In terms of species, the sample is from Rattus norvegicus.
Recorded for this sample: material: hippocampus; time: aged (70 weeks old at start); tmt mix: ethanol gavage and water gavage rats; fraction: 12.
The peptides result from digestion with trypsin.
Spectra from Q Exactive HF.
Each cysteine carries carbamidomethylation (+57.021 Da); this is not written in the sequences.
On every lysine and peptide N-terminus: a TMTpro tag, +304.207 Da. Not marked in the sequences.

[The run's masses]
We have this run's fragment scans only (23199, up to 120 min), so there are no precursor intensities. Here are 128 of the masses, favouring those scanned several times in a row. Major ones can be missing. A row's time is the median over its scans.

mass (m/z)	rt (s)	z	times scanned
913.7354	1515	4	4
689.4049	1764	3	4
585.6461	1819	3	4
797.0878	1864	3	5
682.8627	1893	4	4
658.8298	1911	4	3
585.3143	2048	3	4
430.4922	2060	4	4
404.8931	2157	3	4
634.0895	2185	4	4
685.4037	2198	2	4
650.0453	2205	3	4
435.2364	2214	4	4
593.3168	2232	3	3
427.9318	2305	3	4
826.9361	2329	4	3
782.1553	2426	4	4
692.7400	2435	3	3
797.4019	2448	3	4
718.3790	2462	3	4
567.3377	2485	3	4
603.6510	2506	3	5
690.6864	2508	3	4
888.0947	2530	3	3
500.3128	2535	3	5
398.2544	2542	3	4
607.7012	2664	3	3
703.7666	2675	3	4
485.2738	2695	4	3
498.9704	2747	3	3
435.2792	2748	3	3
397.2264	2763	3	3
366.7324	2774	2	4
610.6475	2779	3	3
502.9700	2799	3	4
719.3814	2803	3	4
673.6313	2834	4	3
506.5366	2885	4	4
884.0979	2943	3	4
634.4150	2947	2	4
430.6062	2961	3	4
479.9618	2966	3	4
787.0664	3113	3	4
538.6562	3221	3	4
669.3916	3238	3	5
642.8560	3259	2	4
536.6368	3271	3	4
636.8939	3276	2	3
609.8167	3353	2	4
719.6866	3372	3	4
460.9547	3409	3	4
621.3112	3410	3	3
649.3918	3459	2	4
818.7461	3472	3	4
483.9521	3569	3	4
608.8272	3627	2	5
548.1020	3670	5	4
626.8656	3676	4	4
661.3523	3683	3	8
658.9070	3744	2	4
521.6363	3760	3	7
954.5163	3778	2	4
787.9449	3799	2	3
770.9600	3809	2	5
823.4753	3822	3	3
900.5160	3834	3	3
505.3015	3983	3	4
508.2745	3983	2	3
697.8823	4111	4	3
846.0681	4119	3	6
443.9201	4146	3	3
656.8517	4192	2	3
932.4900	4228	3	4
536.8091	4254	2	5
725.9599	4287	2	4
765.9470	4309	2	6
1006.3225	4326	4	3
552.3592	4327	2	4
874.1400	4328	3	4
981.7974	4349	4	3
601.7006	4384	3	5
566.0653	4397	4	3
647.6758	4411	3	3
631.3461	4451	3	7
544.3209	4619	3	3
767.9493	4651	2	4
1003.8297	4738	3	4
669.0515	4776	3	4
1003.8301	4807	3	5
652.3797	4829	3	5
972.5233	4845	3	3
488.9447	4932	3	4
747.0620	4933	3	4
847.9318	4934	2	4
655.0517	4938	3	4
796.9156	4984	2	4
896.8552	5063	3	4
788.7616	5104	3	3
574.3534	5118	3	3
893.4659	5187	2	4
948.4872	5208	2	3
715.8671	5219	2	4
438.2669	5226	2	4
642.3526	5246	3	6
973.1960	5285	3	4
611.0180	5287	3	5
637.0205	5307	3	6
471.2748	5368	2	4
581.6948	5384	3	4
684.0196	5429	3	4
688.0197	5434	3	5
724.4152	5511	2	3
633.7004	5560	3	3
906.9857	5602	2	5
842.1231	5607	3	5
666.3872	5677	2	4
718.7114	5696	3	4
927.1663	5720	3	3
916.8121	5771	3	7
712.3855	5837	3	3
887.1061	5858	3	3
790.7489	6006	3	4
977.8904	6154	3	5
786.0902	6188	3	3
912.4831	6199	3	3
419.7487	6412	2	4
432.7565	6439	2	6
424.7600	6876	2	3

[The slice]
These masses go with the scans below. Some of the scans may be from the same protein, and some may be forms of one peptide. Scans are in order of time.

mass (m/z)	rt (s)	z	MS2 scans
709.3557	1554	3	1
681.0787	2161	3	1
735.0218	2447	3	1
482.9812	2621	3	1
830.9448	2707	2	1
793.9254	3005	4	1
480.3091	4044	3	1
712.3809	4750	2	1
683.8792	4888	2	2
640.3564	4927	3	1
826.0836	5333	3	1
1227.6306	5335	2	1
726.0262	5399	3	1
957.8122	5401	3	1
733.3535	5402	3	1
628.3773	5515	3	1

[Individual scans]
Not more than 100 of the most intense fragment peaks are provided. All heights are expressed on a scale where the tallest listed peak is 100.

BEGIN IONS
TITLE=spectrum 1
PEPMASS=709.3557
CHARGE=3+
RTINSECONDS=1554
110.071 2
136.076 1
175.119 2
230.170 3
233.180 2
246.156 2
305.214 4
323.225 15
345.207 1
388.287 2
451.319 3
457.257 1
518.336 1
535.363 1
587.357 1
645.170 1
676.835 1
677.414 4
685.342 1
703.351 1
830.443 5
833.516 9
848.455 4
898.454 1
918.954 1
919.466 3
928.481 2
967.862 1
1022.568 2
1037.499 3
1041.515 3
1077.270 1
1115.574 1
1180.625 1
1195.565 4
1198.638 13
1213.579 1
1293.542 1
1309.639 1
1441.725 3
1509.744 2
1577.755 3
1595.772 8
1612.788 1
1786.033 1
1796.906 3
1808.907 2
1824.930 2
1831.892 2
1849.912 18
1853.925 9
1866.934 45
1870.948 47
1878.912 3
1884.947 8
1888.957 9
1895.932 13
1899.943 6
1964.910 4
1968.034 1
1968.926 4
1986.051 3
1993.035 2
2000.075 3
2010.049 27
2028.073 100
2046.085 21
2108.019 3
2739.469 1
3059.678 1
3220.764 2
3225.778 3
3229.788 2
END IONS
Top hit: GRS[+79.9663]QDYSDRPEK, 85%
Source protein: Regulating synaptic membrane exocytosis protein 1 (Rims1, Q9JIR4)
Annotation: y1 = 451.319, y3 = 677.414, y4 = 833.516, y7 = 1198.638, y9 = 1441.725, b2 = 518.336, b3 = 685.342, b8 = 1293.542, y7-H2O = 1180.625, b3-H3PO4 = 587.357, b5-H3PO4 = 830.443, b8-H3PO4 = 1195.565, b11-H3PO4 = 1577.755, p-H2O^3 = 703.351, imm Y = 136.076, tag ion = 305.214

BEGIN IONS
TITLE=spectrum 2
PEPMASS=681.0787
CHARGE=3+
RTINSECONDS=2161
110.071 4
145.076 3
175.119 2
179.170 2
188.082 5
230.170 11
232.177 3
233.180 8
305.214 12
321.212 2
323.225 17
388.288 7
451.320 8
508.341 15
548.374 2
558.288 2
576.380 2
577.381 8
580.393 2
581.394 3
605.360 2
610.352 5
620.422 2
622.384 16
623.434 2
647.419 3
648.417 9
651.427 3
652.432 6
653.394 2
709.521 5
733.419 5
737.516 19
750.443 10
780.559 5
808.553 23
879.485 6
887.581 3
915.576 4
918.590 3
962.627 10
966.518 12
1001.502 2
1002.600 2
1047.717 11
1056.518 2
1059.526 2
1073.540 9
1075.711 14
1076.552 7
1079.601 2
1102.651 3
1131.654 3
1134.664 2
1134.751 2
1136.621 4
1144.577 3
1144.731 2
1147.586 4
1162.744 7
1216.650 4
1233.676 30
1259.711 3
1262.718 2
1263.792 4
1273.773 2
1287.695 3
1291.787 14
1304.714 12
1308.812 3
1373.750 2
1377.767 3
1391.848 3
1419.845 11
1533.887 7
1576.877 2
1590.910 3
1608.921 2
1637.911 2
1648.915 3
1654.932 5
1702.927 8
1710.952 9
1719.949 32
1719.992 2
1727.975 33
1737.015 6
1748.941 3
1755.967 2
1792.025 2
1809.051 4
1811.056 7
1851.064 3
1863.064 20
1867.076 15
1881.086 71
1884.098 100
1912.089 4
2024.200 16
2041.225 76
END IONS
Top hit: KAPGLSEQNGK, 99%
Source protein: Regulating synaptic membrane exocytosis protein 1 (Rims1, Q9JIR4)
Annotation: y1 = 451.320, y2 = 508.341, y3 = 622.384, y4 = 750.443, y5 = 879.485, y6 = 966.518, y7 = 1079.601, y8 = 1136.621, y9 = 1233.676, y10 = 1304.714, b1 = 737.516, b2 = 808.553, b4 = 962.627, b5 = 1075.711, b6 = 1162.744, b7 = 1291.787, b8 = 1419.845, b9 = 1533.887, b10 = 1590.910, y3-NH3 = 605.360, y4-NH3 = 733.419, y9-NH3 = 1216.650, y10-NH3 = 1287.695, b6-H2O = 1144.731, b7-H2O = 1273.773, a1 = 709.521, a2 = 780.559, a5 = 1047.717, a6 = 1134.751, a7 = 1263.792, a8 = 1391.848, p = 2041.225, tag ion = 305.214

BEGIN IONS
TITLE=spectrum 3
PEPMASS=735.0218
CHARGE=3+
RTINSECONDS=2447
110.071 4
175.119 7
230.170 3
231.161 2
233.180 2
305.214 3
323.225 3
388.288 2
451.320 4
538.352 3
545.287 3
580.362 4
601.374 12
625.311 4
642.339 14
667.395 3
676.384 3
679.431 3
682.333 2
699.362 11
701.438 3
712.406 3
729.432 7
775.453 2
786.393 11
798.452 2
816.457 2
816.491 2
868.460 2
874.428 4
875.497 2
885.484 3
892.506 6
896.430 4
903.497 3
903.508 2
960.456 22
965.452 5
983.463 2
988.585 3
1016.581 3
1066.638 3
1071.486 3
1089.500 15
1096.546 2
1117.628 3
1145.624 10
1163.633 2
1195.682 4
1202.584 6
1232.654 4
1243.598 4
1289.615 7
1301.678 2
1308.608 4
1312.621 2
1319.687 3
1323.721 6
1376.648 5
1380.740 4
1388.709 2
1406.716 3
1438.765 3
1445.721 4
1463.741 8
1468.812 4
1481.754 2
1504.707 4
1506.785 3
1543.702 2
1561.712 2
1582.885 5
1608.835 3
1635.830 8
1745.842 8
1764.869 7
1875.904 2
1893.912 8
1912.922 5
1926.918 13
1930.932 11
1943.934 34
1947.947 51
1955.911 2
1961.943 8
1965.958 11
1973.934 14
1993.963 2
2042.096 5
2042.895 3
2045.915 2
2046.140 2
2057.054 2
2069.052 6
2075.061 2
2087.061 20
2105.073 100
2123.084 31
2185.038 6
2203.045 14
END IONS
Top hit: RAS[+79.9663]QSSLESSSGPPCIR, 95%
Source protein: Regulating synaptic membrane exocytosis protein 1 (Rims1, Q9JIR4)
Annotation: y1 = 175.119, y4 = 545.287, y5 = 642.339, y7 = 786.393, y9 = 960.456, y10 = 1089.500, y11 = 1202.584, y12 = 1289.615, y13 = 1376.648, b1^2 = 231.161, b8 = 1243.598, b11 = 1504.707, b12 = 1561.712, y5-NH3 = 625.311, y10-H2O = 1071.486, b3-H3PO4 = 601.374, b4-H3PO4 = 729.432, b5-H3PO4 = 816.457, b5-H2O = 896.430, b6-H3PO4 = 903.497, b6-H2O = 983.463, b7-H3PO4 = 1016.581, b7-H2O = 1096.546, b8-H3PO4 = 1145.624, b9-H3PO4 = 1232.654, b9-H2O = 1312.621, b10-H3PO4 = 1319.687, b11-H3PO4 = 1406.716, b12-H3PO4 = 1463.741, b12-H2O = 1543.702, p = 2203.045, tag ion = 305.214

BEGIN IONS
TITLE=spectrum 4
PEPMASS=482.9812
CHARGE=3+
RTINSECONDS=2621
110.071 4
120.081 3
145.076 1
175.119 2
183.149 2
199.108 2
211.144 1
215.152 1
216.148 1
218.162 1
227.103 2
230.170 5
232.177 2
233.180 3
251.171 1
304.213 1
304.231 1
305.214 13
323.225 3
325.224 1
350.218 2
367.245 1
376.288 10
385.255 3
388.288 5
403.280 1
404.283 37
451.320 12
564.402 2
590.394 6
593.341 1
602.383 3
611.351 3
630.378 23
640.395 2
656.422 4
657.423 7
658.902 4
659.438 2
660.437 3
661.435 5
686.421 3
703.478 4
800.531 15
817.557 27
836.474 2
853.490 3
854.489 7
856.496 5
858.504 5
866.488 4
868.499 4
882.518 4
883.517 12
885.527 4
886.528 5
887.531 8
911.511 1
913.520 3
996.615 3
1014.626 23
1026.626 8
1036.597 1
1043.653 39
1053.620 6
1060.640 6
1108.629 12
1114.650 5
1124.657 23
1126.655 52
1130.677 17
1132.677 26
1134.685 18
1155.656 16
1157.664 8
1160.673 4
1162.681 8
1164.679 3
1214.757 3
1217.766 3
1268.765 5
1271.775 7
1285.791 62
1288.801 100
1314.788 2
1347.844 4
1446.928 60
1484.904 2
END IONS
Top hit: VPEPLRK, 90%
Source protein: Regulating synaptic membrane exocytosis protein 1 (Rims1, Q9JIR4)
Annotation: y1 = 451.320, y2^2 = 304.213, y4 = 817.557, y6 = 1043.653, b1 = 404.283, b3 = 630.378, b6 = 996.615, y2-NH3 = 590.394, y3-NH3 = 703.478, y4-NH3 = 800.531, y6-NH3 = 1026.626, a1 = 376.288, a3 = 602.383, p = 1446.928, internal PLR = 367.245, internal PEPLR = 593.341, tag ion = 305.214

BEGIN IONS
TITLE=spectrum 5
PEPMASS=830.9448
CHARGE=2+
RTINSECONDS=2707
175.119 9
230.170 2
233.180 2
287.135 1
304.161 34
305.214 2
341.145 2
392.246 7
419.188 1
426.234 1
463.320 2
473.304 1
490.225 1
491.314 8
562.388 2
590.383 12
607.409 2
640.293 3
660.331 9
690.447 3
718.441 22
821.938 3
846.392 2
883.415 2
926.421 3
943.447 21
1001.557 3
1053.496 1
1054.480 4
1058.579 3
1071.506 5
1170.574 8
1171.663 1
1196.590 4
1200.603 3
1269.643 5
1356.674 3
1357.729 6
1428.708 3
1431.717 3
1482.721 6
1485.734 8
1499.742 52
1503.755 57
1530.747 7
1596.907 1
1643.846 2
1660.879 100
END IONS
Top hit: SVVQPGEGIADER, 99%
Source protein: Regulating synaptic membrane exocytosis protein 1 (Rims1, Q9JIR4)
Annotation: y1 = 175.119, y2 = 304.161, y3 = 419.188, y4 = 490.225, y6 = 660.331, y8 = 846.392, y9 = 943.447, y10 = 1071.506, y11 = 1170.574, y12 = 1269.643, b1 = 392.246, b2 = 491.314, b3 = 590.383, b4 = 718.441, b7 = 1001.557, b8 = 1058.579, b9 = 1171.663, b11 = 1357.729, y2-NH3 = 287.135, y9-NH3 = 926.421, y10-H2O = 1053.496, y10-NH3 = 1054.480, b2-H2O = 473.304, a2 = 463.320, a3 = 562.388, a4 = 690.447, p-H2O^2 = 821.938, p = 1660.879, internal PGEG = 341.145, tag ion = 305.214

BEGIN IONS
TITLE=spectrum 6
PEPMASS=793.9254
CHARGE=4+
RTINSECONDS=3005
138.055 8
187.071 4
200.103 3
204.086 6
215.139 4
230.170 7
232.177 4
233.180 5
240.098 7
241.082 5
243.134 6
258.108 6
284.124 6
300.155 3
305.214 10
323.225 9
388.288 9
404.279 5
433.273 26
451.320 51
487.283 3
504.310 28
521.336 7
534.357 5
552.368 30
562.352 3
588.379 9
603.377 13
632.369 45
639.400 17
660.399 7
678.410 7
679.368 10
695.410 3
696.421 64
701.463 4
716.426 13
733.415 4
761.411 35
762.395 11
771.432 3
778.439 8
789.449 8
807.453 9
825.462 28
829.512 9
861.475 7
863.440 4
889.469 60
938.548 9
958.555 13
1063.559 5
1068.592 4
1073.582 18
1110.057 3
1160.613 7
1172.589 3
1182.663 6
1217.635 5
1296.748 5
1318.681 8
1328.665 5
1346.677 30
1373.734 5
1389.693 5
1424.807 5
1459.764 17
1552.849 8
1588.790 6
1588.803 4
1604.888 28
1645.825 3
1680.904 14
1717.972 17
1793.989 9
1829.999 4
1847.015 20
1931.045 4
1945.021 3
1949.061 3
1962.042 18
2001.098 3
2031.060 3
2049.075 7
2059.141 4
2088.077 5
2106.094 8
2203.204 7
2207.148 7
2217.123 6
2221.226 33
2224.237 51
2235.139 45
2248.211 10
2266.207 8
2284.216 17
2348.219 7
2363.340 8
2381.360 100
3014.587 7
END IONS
Top hit: QAQEQPGEKLEDSGELEGSTK, 99%
Source protein: Protein phosphatase 1 regulatory subunit (Ppp1r12b, A6ICC9)
Annotation: y1 = 451.320, y2 = 552.368, y3 = 639.400, y4 = 696.421, y5 = 825.462, y6 = 938.548, y13 = 2001.098, y16 = 2284.216, b1 = 433.273, b2 = 504.310, b3 = 632.369, b4 = 761.411, b5 = 889.469, b8 = 1172.589, b9 = 1604.888, b10 = 1717.972, b11 = 1847.015, b12 = 1962.042, b13 = 2049.075, b14 = 2106.094, b15 = 2235.139, b16 = 2348.219, y2-H2O = 534.357, y4-H2O = 678.410, y5-H2O = 807.453, y16-H2O = 2266.207, b2-NH3 = 487.283, b11-NH3 = 1829.999, b12-NH3 = 1945.021, b13-H2O = 2031.060, b14-H2O = 2088.077, b15-H2O = 2217.123, a4 = 733.415, a5 = 861.475, a15 = 2207.148, internal GE = 187.071, internal AQ = 200.103, internal LE-CO = 215.139, internal QE-H2O = 240.098, internal LE = 243.134, internal QE = 258.108, internal PGE = 284.124, internal GEL = 300.155, internal EK = 562.352, internal PGEK = 716.426, internal PGEKL = 829.512, internal PGEKLE = 958.555, tag ion = 305.214

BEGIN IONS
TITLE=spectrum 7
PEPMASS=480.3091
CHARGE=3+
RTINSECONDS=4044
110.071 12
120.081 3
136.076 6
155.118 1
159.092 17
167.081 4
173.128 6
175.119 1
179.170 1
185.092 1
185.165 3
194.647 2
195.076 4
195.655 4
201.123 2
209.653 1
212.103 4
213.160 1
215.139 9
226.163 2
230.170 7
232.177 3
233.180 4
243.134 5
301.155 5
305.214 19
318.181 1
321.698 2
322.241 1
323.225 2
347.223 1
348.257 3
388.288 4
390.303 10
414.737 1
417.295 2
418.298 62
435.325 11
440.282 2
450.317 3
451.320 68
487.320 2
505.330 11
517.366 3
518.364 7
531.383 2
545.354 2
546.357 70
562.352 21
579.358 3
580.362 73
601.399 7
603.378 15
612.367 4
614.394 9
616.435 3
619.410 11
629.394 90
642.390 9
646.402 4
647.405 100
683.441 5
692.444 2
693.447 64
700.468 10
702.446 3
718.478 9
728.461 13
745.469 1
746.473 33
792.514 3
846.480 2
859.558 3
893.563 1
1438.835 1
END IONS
Top hit: LQTVLEK, 99%
Source protein: Alpha-parvin (Parva, Q9HB97)
Annotation: y1 = 451.320, y1^2 = 226.163, y2 = 580.362, y3 = 693.447, y3^2 = 347.223, y4 = 792.514, y5 = 893.563, b1 = 418.298, b2 = 546.357, b3 = 647.405, b4 = 746.473, b5 = 859.558, y2-H2O = 562.352, b3-H2O = 629.394, b4-H2O = 728.461, a1 = 390.303, a2 = 518.364, a3 = 619.410, a4 = 718.478, internal TV-CO = 173.128, internal VL-CO = 185.165, internal TV = 201.123, internal VL = 213.160, internal LE-CO = 215.139, internal LE = 243.134, tag ion = 305.214

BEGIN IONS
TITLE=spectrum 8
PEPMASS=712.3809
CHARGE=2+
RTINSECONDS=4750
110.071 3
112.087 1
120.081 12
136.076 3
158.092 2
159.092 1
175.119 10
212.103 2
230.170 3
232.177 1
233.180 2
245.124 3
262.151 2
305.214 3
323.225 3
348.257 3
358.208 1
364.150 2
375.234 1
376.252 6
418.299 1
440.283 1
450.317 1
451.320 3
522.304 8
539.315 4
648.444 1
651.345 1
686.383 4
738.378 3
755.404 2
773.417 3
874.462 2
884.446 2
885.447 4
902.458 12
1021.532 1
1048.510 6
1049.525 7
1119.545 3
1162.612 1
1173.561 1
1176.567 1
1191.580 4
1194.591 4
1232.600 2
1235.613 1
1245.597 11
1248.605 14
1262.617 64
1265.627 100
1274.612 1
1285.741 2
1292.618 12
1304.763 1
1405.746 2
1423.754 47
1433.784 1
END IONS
Top hit: AYFSEFLSR, 99%
Source protein: Synaptic vesicle glycoprotein 2B (Sv2b, Q63564)
Annotation: y1 = 175.119, y2 = 262.151, y3 = 375.234, y4 = 522.304, y5 = 651.345, y6 = 738.378, y7 = 885.447, y8 = 1048.510, b1 = 376.252, b2 = 539.315, b3 = 686.383, b4 = 773.417, b5 = 902.458, b6 = 1049.525, b7 = 1162.612, y1-NH3 = 158.092, y2-NH3 = 245.124, y3-NH3 = 358.208, b4-H2O = 755.404, b5-H2O = 884.446, a1 = 348.257, a5 = 874.462, a6 = 1021.532, p = 1423.754, internal FSE = 364.150, imm R-NH3 = 112.087, imm F = 120.081, imm Y = 136.076, tag ion = 305.214

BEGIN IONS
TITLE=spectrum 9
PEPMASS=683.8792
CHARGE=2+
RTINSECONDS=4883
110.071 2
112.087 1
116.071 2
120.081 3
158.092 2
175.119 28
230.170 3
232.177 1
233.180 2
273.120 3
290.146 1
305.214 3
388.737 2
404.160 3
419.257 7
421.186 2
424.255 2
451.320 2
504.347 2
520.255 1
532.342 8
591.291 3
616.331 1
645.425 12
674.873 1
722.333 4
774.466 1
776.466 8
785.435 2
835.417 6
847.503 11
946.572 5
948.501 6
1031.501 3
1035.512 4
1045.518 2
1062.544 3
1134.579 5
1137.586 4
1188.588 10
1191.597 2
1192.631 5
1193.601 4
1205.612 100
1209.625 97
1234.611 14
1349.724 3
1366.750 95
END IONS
Top hit: NIIMAVMDR, 99%
Source protein: Regulating synaptic membrane exocytosis protein 1 (Rims1, Q9JIR4)
Annotation: y1 = 175.119, y2 = 290.146, y3 = 421.186, y4 = 520.255, y5 = 591.291, y6 = 722.333, y7 = 835.417, y8 = 948.501, b1 = 419.257, b2 = 532.342, b3 = 645.425, b4 = 776.466, b5 = 847.503, b6 = 946.572, b8 = 1192.631, y1-NH3 = 158.092, y2-NH3 = 273.120, y3-NH3 = 404.160, a2 = 504.347, p-H2O^2 = 674.873, p = 1366.750, imm R-NH3 = 112.087, tag ion = 305.214

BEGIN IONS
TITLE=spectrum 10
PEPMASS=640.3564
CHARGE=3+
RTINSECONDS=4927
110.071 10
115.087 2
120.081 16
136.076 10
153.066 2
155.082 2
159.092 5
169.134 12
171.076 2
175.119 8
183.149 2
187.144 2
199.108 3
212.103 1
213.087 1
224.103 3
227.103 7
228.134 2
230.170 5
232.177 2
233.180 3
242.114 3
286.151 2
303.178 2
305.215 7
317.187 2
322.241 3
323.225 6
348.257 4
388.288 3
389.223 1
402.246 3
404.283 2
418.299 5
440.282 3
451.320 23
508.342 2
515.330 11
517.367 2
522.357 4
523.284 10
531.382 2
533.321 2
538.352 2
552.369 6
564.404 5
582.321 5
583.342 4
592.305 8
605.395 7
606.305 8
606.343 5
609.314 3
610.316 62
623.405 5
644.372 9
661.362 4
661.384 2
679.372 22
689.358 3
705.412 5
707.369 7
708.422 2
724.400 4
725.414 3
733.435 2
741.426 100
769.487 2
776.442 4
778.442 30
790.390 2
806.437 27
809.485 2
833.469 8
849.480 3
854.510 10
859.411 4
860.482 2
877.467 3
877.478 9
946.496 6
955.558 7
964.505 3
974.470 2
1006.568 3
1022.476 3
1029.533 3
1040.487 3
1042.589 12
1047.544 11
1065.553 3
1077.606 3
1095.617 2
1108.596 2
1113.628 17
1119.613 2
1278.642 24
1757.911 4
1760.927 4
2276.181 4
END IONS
Top hit: W[+31.9898]SPVASTLPELVQR, 90%
Source protein: Dynactin subunit 2 (Dctn2, Q6AYH5)
Annotation: y1 = 175.119, y2 = 303.178, y3 = 402.246, y4 = 515.330, y5 = 644.372, y6 = 741.426, y7 = 854.510, y8 = 955.558, y9 = 1042.589, y10 = 1113.628, b1 = 523.284, b2 = 610.316, b3 = 707.369, b4 = 806.437, b5 = 877.478, b6 = 964.505, b7 = 1065.553, y2-NH3 = 286.151, y6-NH3 = 724.400, y10-H2O = 1095.617, b2-H2O = 592.305, b3-H2O = 689.358, b6-H2O = 946.496, b7-H2O = 1047.544, a2 = 582.321, a3 = 679.372, a4 = 778.442, a5 = 849.480, internal PE-CO = 199.108, internal PE = 227.103, internal VQ = 228.134, imm W = 159.092, tag ion = 305.215

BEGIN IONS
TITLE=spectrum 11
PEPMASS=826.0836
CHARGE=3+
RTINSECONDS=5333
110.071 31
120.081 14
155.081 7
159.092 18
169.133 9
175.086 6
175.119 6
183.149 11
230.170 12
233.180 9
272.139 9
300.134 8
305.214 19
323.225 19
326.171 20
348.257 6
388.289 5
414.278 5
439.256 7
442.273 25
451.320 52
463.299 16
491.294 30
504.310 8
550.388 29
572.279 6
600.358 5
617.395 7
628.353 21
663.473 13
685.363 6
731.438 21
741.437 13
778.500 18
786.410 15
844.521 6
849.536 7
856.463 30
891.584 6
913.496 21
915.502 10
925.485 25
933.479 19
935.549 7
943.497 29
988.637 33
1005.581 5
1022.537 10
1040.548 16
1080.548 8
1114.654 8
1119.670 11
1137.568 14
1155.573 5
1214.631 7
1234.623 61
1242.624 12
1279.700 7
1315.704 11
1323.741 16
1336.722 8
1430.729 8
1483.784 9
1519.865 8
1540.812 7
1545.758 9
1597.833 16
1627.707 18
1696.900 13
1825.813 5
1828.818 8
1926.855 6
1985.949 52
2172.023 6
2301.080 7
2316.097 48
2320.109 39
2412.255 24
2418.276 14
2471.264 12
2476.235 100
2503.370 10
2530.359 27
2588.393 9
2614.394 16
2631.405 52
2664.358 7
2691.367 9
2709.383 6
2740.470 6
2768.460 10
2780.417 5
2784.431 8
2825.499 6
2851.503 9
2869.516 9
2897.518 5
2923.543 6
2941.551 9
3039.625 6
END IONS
Top hit: WPEVDDDSIEDLGEVK plus a sodium ion in place of a proton (+21.982 Da), site not determined, 40%
Source protein: Density-regulated protein (Denr, B0BNB2), if the peptide is right
Annotation: y1 = 451.320, y2 = 550.388, y5 = 849.536, y9 = 1315.704, y10 = 1430.729, y11 = 1545.758, y15 = 1985.949, b1 = 491.294, b11 = 1627.707, b14 = 1926.855, a1 = 463.299, p = 2476.235, imm W = 159.092, tag ion = 305.214

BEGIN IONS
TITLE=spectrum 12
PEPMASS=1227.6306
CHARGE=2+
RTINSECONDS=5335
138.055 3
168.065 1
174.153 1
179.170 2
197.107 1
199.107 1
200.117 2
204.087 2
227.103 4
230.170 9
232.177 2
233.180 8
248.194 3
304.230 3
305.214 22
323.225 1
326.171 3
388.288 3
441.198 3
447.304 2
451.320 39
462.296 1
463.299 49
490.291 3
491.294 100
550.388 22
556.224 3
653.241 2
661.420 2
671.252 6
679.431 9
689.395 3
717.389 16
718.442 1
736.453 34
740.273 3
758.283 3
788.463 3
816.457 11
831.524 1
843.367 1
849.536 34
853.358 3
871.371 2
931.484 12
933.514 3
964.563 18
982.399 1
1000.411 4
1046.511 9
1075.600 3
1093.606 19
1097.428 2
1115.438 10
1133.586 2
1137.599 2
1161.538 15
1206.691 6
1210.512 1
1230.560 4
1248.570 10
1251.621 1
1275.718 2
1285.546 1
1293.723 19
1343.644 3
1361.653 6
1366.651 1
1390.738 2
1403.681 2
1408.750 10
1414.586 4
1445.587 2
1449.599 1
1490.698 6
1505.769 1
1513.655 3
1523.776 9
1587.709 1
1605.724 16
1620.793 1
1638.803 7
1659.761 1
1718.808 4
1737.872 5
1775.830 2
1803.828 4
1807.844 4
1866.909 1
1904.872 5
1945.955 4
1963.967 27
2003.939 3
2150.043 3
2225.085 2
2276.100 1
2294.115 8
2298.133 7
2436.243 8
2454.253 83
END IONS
Top hit: WPEVDDDSIEDLGEVK, 99%
Source protein: Density-regulated protein (Denr, B0BNB2)
Annotation: y1 = 451.320, y2 = 550.388, y3 = 679.431, y4 = 736.453, y5 = 849.536, y6 = 964.563, y7 = 1093.606, y8 = 1206.691, y9 = 1293.723, y10 = 1408.750, y11 = 1523.776, y12 = 1638.803, y13 = 1737.872, y14 = 1866.909, y15 = 1963.967, b1 = 491.294, b3 = 717.389, b4 = 816.457, b5 = 931.484, b6 = 1046.511, b7 = 1161.538, b8 = 1248.570, b9 = 1361.653, b10 = 1490.698, b11 = 1605.724, b12 = 1718.808, b13 = 1775.830, b14 = 1904.872, b15 = 2003.939, y3-H2O = 661.420, y4-H2O = 718.442, y5-H2O = 831.524, y7-H2O = 1075.600, y9-H2O = 1275.718, y10-H2O = 1390.738, y11-H2O = 1505.769, y12-H2O = 1620.793, y15-H2O = 1945.955, b8-H2O = 1230.560, b9-H2O = 1343.644, b11-H2O = 1587.709, a1 = 463.299, a3 = 689.395, a4 = 788.463, p = 2454.253, internal PE-CO = 199.107, internal PE = 227.103, internal PEV = 326.171, internal PEVD = 441.198, internal PEVDD = 556.224, internal PEVDDD = 671.252, tag ion = 305.214

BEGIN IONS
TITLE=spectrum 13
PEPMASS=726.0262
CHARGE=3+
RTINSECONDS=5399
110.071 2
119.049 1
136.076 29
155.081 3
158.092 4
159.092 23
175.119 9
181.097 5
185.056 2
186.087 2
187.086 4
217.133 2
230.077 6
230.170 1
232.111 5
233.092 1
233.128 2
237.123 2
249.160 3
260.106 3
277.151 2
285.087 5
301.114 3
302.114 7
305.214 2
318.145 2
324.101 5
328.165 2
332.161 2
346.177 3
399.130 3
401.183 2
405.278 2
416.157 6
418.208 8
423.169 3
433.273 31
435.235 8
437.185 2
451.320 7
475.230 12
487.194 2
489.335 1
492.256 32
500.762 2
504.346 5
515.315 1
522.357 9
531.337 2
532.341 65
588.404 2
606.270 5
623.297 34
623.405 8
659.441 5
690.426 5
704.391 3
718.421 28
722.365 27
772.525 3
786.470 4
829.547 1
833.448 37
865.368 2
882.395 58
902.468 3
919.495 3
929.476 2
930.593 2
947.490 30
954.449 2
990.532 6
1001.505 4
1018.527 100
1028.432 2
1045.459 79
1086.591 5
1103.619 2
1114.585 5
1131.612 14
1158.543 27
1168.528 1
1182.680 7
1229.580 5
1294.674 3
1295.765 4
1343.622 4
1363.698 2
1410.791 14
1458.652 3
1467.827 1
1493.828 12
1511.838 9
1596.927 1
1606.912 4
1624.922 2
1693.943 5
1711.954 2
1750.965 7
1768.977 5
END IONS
Top hit: QVWDNALYCVMGPYR, 99%
Source protein: Synaptic vesicle glycoprotein 2B (Sv2b, Q63564)
Annotation: y1 = 175.119, y3 = 435.235, y4 = 492.256, y5 = 623.297, y6 = 722.365, y7 = 882.395, y8 = 1045.459, y9 = 1158.543, y10 = 1229.580, y11 = 1343.622, y12 = 1458.652, b1 = 433.273, b2 = 532.341, b3 = 718.421, b4 = 833.448, b5 = 947.490, b6 = 1018.527, b7 = 1131.612, b8 = 1294.674, y1-NH3 = 158.092, y3-NH3 = 418.208, y4-NH3 = 475.230, y5-NH3 = 606.270, y7-NH3 = 865.368, y8-NH3 = 1028.432, b2-NH3 = 515.315, b5-H2O = 929.476, b6-NH3 = 1001.505, b7-NH3 = 1114.585, a1 = 405.278, a2 = 504.346, a3 = 690.426, a5 = 919.495, a6 = 990.532, a7 = 1103.619, internal GP = 155.081, internal NA = 186.087, internal DN = 230.077, internal CV-CO = 232.111, internal CV = 260.106, internal DNA = 301.114, internal WD = 302.114, internal GPY = 318.145, internal YC = 324.101, internal VWD = 401.183, internal WDN = 416.157, internal YCV = 423.169, internal LYC = 437.185, internal WDNA = 487.194, imm Y = 136.076, imm W = 159.092, tag ion = 305.214

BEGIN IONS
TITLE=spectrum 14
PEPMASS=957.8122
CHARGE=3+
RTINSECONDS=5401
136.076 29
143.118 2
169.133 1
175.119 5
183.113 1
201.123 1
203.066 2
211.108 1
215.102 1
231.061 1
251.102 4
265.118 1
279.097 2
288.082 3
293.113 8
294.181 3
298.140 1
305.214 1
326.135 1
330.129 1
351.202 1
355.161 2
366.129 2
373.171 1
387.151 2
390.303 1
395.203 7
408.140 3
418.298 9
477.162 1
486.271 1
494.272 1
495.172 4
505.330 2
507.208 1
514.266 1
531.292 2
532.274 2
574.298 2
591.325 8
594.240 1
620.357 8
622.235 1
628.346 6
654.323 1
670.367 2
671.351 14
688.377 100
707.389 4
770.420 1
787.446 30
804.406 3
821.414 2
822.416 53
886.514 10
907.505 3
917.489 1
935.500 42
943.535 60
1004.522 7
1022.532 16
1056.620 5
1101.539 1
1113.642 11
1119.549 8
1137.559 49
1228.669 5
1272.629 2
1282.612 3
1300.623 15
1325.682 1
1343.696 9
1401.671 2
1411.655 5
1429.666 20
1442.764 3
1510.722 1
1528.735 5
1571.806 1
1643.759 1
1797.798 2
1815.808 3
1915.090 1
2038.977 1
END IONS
Top hit: ISDSDISDYEVDDGIGVVPPVGYR, 99%
Source protein: Regulating synaptic membrane exocytosis protein 1 (Rims1, Q9JIR4)
Annotation: y1 = 175.119, y3 = 395.203, y4 = 494.272, y5 = 591.325, y6 = 688.377, y7 = 787.446, y8 = 886.514, y9 = 943.535, y10 = 1056.620, y11 = 1113.642, y12 = 1228.669, y13 = 1343.696, y14 = 1442.764, y15 = 1571.806, b1 = 418.298, b2 = 505.330, b3 = 620.357, b4 = 707.389, b5 = 822.416, b6 = 935.500, b7 = 1022.532, b8 = 1137.559, b9 = 1300.623, b10 = 1429.666, b11 = 1528.735, b12 = 1643.759, b14 = 1815.808, y5-NH3 = 574.298, y6-NH3 = 671.351, y7-NH3 = 770.420, y13-H2O = 1325.682, b5-H2O = 804.406, b6-H2O = 917.489, b7-H2O = 1004.522, b8-H2O = 1119.549, b9-H2O = 1282.612, b10-H2O = 1411.655, b11-H2O = 1510.722, b14-H2O = 1797.798, a1 = 390.303, a6 = 907.505, a9 = 1272.629, a10 = 1401.671, internal IS-H2O = 183.113, internal IS = 201.123, internal SD = 203.066, internal VD = 215.102, internal DD = 231.061, internal DY-CO = 251.102, internal YE-CO = 265.118, internal DY = 279.097, internal DDG = 288.082, internal YE = 293.113, internal VPP = 294.181, internal VDD = 330.129, internal PPVG = 351.202, internal SDY = 366.129, internal VDDG = 387.151, internal DYE = 408.140, internal SDYE = 495.172, internal DYEV = 507.208, internal PPVGY = 514.266, imm Y = 136.076, tag ion = 305.214

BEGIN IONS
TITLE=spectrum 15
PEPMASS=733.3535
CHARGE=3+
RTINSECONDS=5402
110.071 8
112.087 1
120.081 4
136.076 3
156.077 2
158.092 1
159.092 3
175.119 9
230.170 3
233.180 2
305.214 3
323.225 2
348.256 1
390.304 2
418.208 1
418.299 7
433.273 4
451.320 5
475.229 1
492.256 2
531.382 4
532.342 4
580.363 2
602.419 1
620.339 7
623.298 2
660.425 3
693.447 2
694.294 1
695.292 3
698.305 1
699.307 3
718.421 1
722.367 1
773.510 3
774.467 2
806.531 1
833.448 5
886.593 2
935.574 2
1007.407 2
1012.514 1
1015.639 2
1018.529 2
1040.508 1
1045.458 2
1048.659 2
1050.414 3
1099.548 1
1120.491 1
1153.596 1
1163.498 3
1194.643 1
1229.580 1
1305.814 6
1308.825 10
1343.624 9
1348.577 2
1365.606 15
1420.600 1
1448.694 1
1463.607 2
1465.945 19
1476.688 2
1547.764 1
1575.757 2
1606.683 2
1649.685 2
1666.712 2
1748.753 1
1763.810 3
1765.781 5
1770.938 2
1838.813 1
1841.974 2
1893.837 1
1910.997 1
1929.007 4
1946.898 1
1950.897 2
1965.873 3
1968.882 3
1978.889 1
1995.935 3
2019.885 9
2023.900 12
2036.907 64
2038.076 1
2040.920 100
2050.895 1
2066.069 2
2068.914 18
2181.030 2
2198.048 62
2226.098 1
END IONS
Against scan 13, this peptide measures about 21.98 Da heavier. The peaks in common include that scan's b3, y1, y4, y5, y6, y8, y10 and y11. Moved by the same mass: scan 13's b6 to 1040.508, b7 to 1153.596.
Top hit: QVWDNALYCVMGPYR with a sodium ion in place of a proton (+21.982 Da); the site is not settled, 75%
Source protein: Synaptic vesicle glycoprotein 2B (Sv2b, Q63564), if the peptide is right
Annotation: y1 = 175.119, y4 = 492.256, y5 = 623.298, y6 = 722.367, y8 = 1045.458, y10 = 1229.580, y11 = 1343.624, y13 = 1666.712, y14 = 1765.781, b1 = 433.273, b2 = 532.342, b3 = 718.421, b6 = 1040.508, b7 = 1153.596, b9 = 1476.688, b10 = 1575.757, b12 = 1763.810, y1-NH3 = 158.092, y3-NH3 = 418.208, y4-NH3 = 475.229, y12-NH3 = 1463.607, y13-NH3 = 1649.685, y14-NH3 = 1748.753, a6 = 1012.514, a9 = 1448.694, a10 = 1547.764, p = 2198.048, imm R-NH3 = 112.087, imm Y = 136.076, imm W = 159.092, tag ion = 305.214

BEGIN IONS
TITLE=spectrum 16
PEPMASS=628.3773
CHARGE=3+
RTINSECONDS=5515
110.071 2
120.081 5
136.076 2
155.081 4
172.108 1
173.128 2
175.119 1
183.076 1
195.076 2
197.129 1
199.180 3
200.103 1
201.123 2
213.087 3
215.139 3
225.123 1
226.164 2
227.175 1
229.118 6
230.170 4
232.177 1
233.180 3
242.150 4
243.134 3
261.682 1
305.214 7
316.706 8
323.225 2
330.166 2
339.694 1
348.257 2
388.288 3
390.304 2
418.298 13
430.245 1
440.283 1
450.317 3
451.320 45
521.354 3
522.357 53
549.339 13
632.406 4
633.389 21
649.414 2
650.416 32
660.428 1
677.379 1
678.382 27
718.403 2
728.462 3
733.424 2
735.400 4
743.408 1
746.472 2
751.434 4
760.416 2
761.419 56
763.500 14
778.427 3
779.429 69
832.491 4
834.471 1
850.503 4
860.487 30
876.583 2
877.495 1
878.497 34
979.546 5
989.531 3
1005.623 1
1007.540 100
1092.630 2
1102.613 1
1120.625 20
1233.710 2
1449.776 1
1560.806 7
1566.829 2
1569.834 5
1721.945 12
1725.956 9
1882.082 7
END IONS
Top hit: LMETVELLQAK, 99%
Source protein: Dynactin subunit 2 (Dctn2, Q6AYH5)
Annotation: y1 = 451.320, y1^2 = 226.164, y2 = 522.357, y2^2 = 261.682, y3 = 650.416, y4 = 763.500, y5 = 876.583, y6 = 1005.623, b1 = 418.298, b2 = 549.339, b3 = 678.382, b4 = 779.429, b5 = 878.497, b6 = 1007.540, b7 = 1120.625, b8 = 1233.710, y3-H2O = 632.406, y3-NH3 = 633.389, y4-NH3 = 746.472, b4-H2O = 761.419, b5-H2O = 860.487, b6-H2O = 989.531, b7-H2O = 1102.613, a1 = 390.304, a4 = 751.434, a5 = 850.503, a6 = 979.546, a7 = 1092.630, internal QA-CO = 172.108, internal TV-CO = 173.128, internal LL-CO = 199.180, internal QA = 200.103, internal TV = 201.123, internal EL-CO = 215.139, internal EL-H2O = 225.123, internal LL = 227.175, internal VE = 229.118, internal LQ = 242.150, internal EL = 243.134, internal ETV = 330.166, tag ion = 305.214

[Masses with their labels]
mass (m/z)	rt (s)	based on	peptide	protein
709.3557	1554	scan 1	GRS[+79.9663]QDYSDRPEK	Rims1
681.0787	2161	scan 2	KAPGLSEQNGK	Rims1
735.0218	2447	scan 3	RAS[+79.9663]QSSLESSSGPPCIR	Rims1
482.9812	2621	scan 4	VPEPLRK	Rims1
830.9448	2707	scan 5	SVVQPGEGIADER	Rims1
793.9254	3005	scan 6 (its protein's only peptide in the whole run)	QAQEQPGEKLEDSGELEGSTK	Ppp1r12b (rests on one peptide)
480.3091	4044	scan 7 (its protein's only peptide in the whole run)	LQTVLEK	Parva (rests on one peptide)
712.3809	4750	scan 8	AYFSEFLSR	Sv2b
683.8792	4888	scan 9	NIIMAVMDR	Rims1
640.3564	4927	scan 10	W[+31.9898]SPVASTLPELVQR	Dctn2
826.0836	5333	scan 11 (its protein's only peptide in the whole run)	WPEVDDDSIEDLGEVK + a sodium ion in place of a proton (+21.982 Da) (site open) (only a guess)	Denr, if the peptide is right (rests on one peptide)
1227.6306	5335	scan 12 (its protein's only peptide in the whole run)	WPEVDDDSIEDLGEVK	Denr (rests on one peptide)
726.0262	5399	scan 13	QVWDNALYCVMGPYR	Sv2b
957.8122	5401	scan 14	ISDSDISDYEVDDGIGVVPPVGYR	Rims1
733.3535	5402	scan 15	QVWDNALYCVMGPYR and a sodium ion in place of a proton (+21.982 Da), position not fixed by the fragments (uncertain)	Sv2b, if the peptide is right
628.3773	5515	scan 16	LMETVELLQAK	Dctn2

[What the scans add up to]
- Scans 1, 2, 3, 4, 5, 9 and 14: 7 peptides of Regulating synaptic membrane exocytosis protein 1 (Rims1, Q9JIR4). These scans cover residues 34-42, 295-305, 318-330, 344-355, 480-486, 918-941 and 1598-1614 of its 1615 residues.
- Scans 8 and 13: 2 peptides of Synaptic vesicle glycoprotein 2B (Sv2b, Q63564). These scans cover residues 221-229 and 373-387 of its 683 residues. Scan 15 may belong here too.
- Scans 10 and 16: 2 peptides of Dynactin subunit 2 (Dctn2, Q6AYH5). These scans cover residues 258-268 and 320-333 of its 402 residues.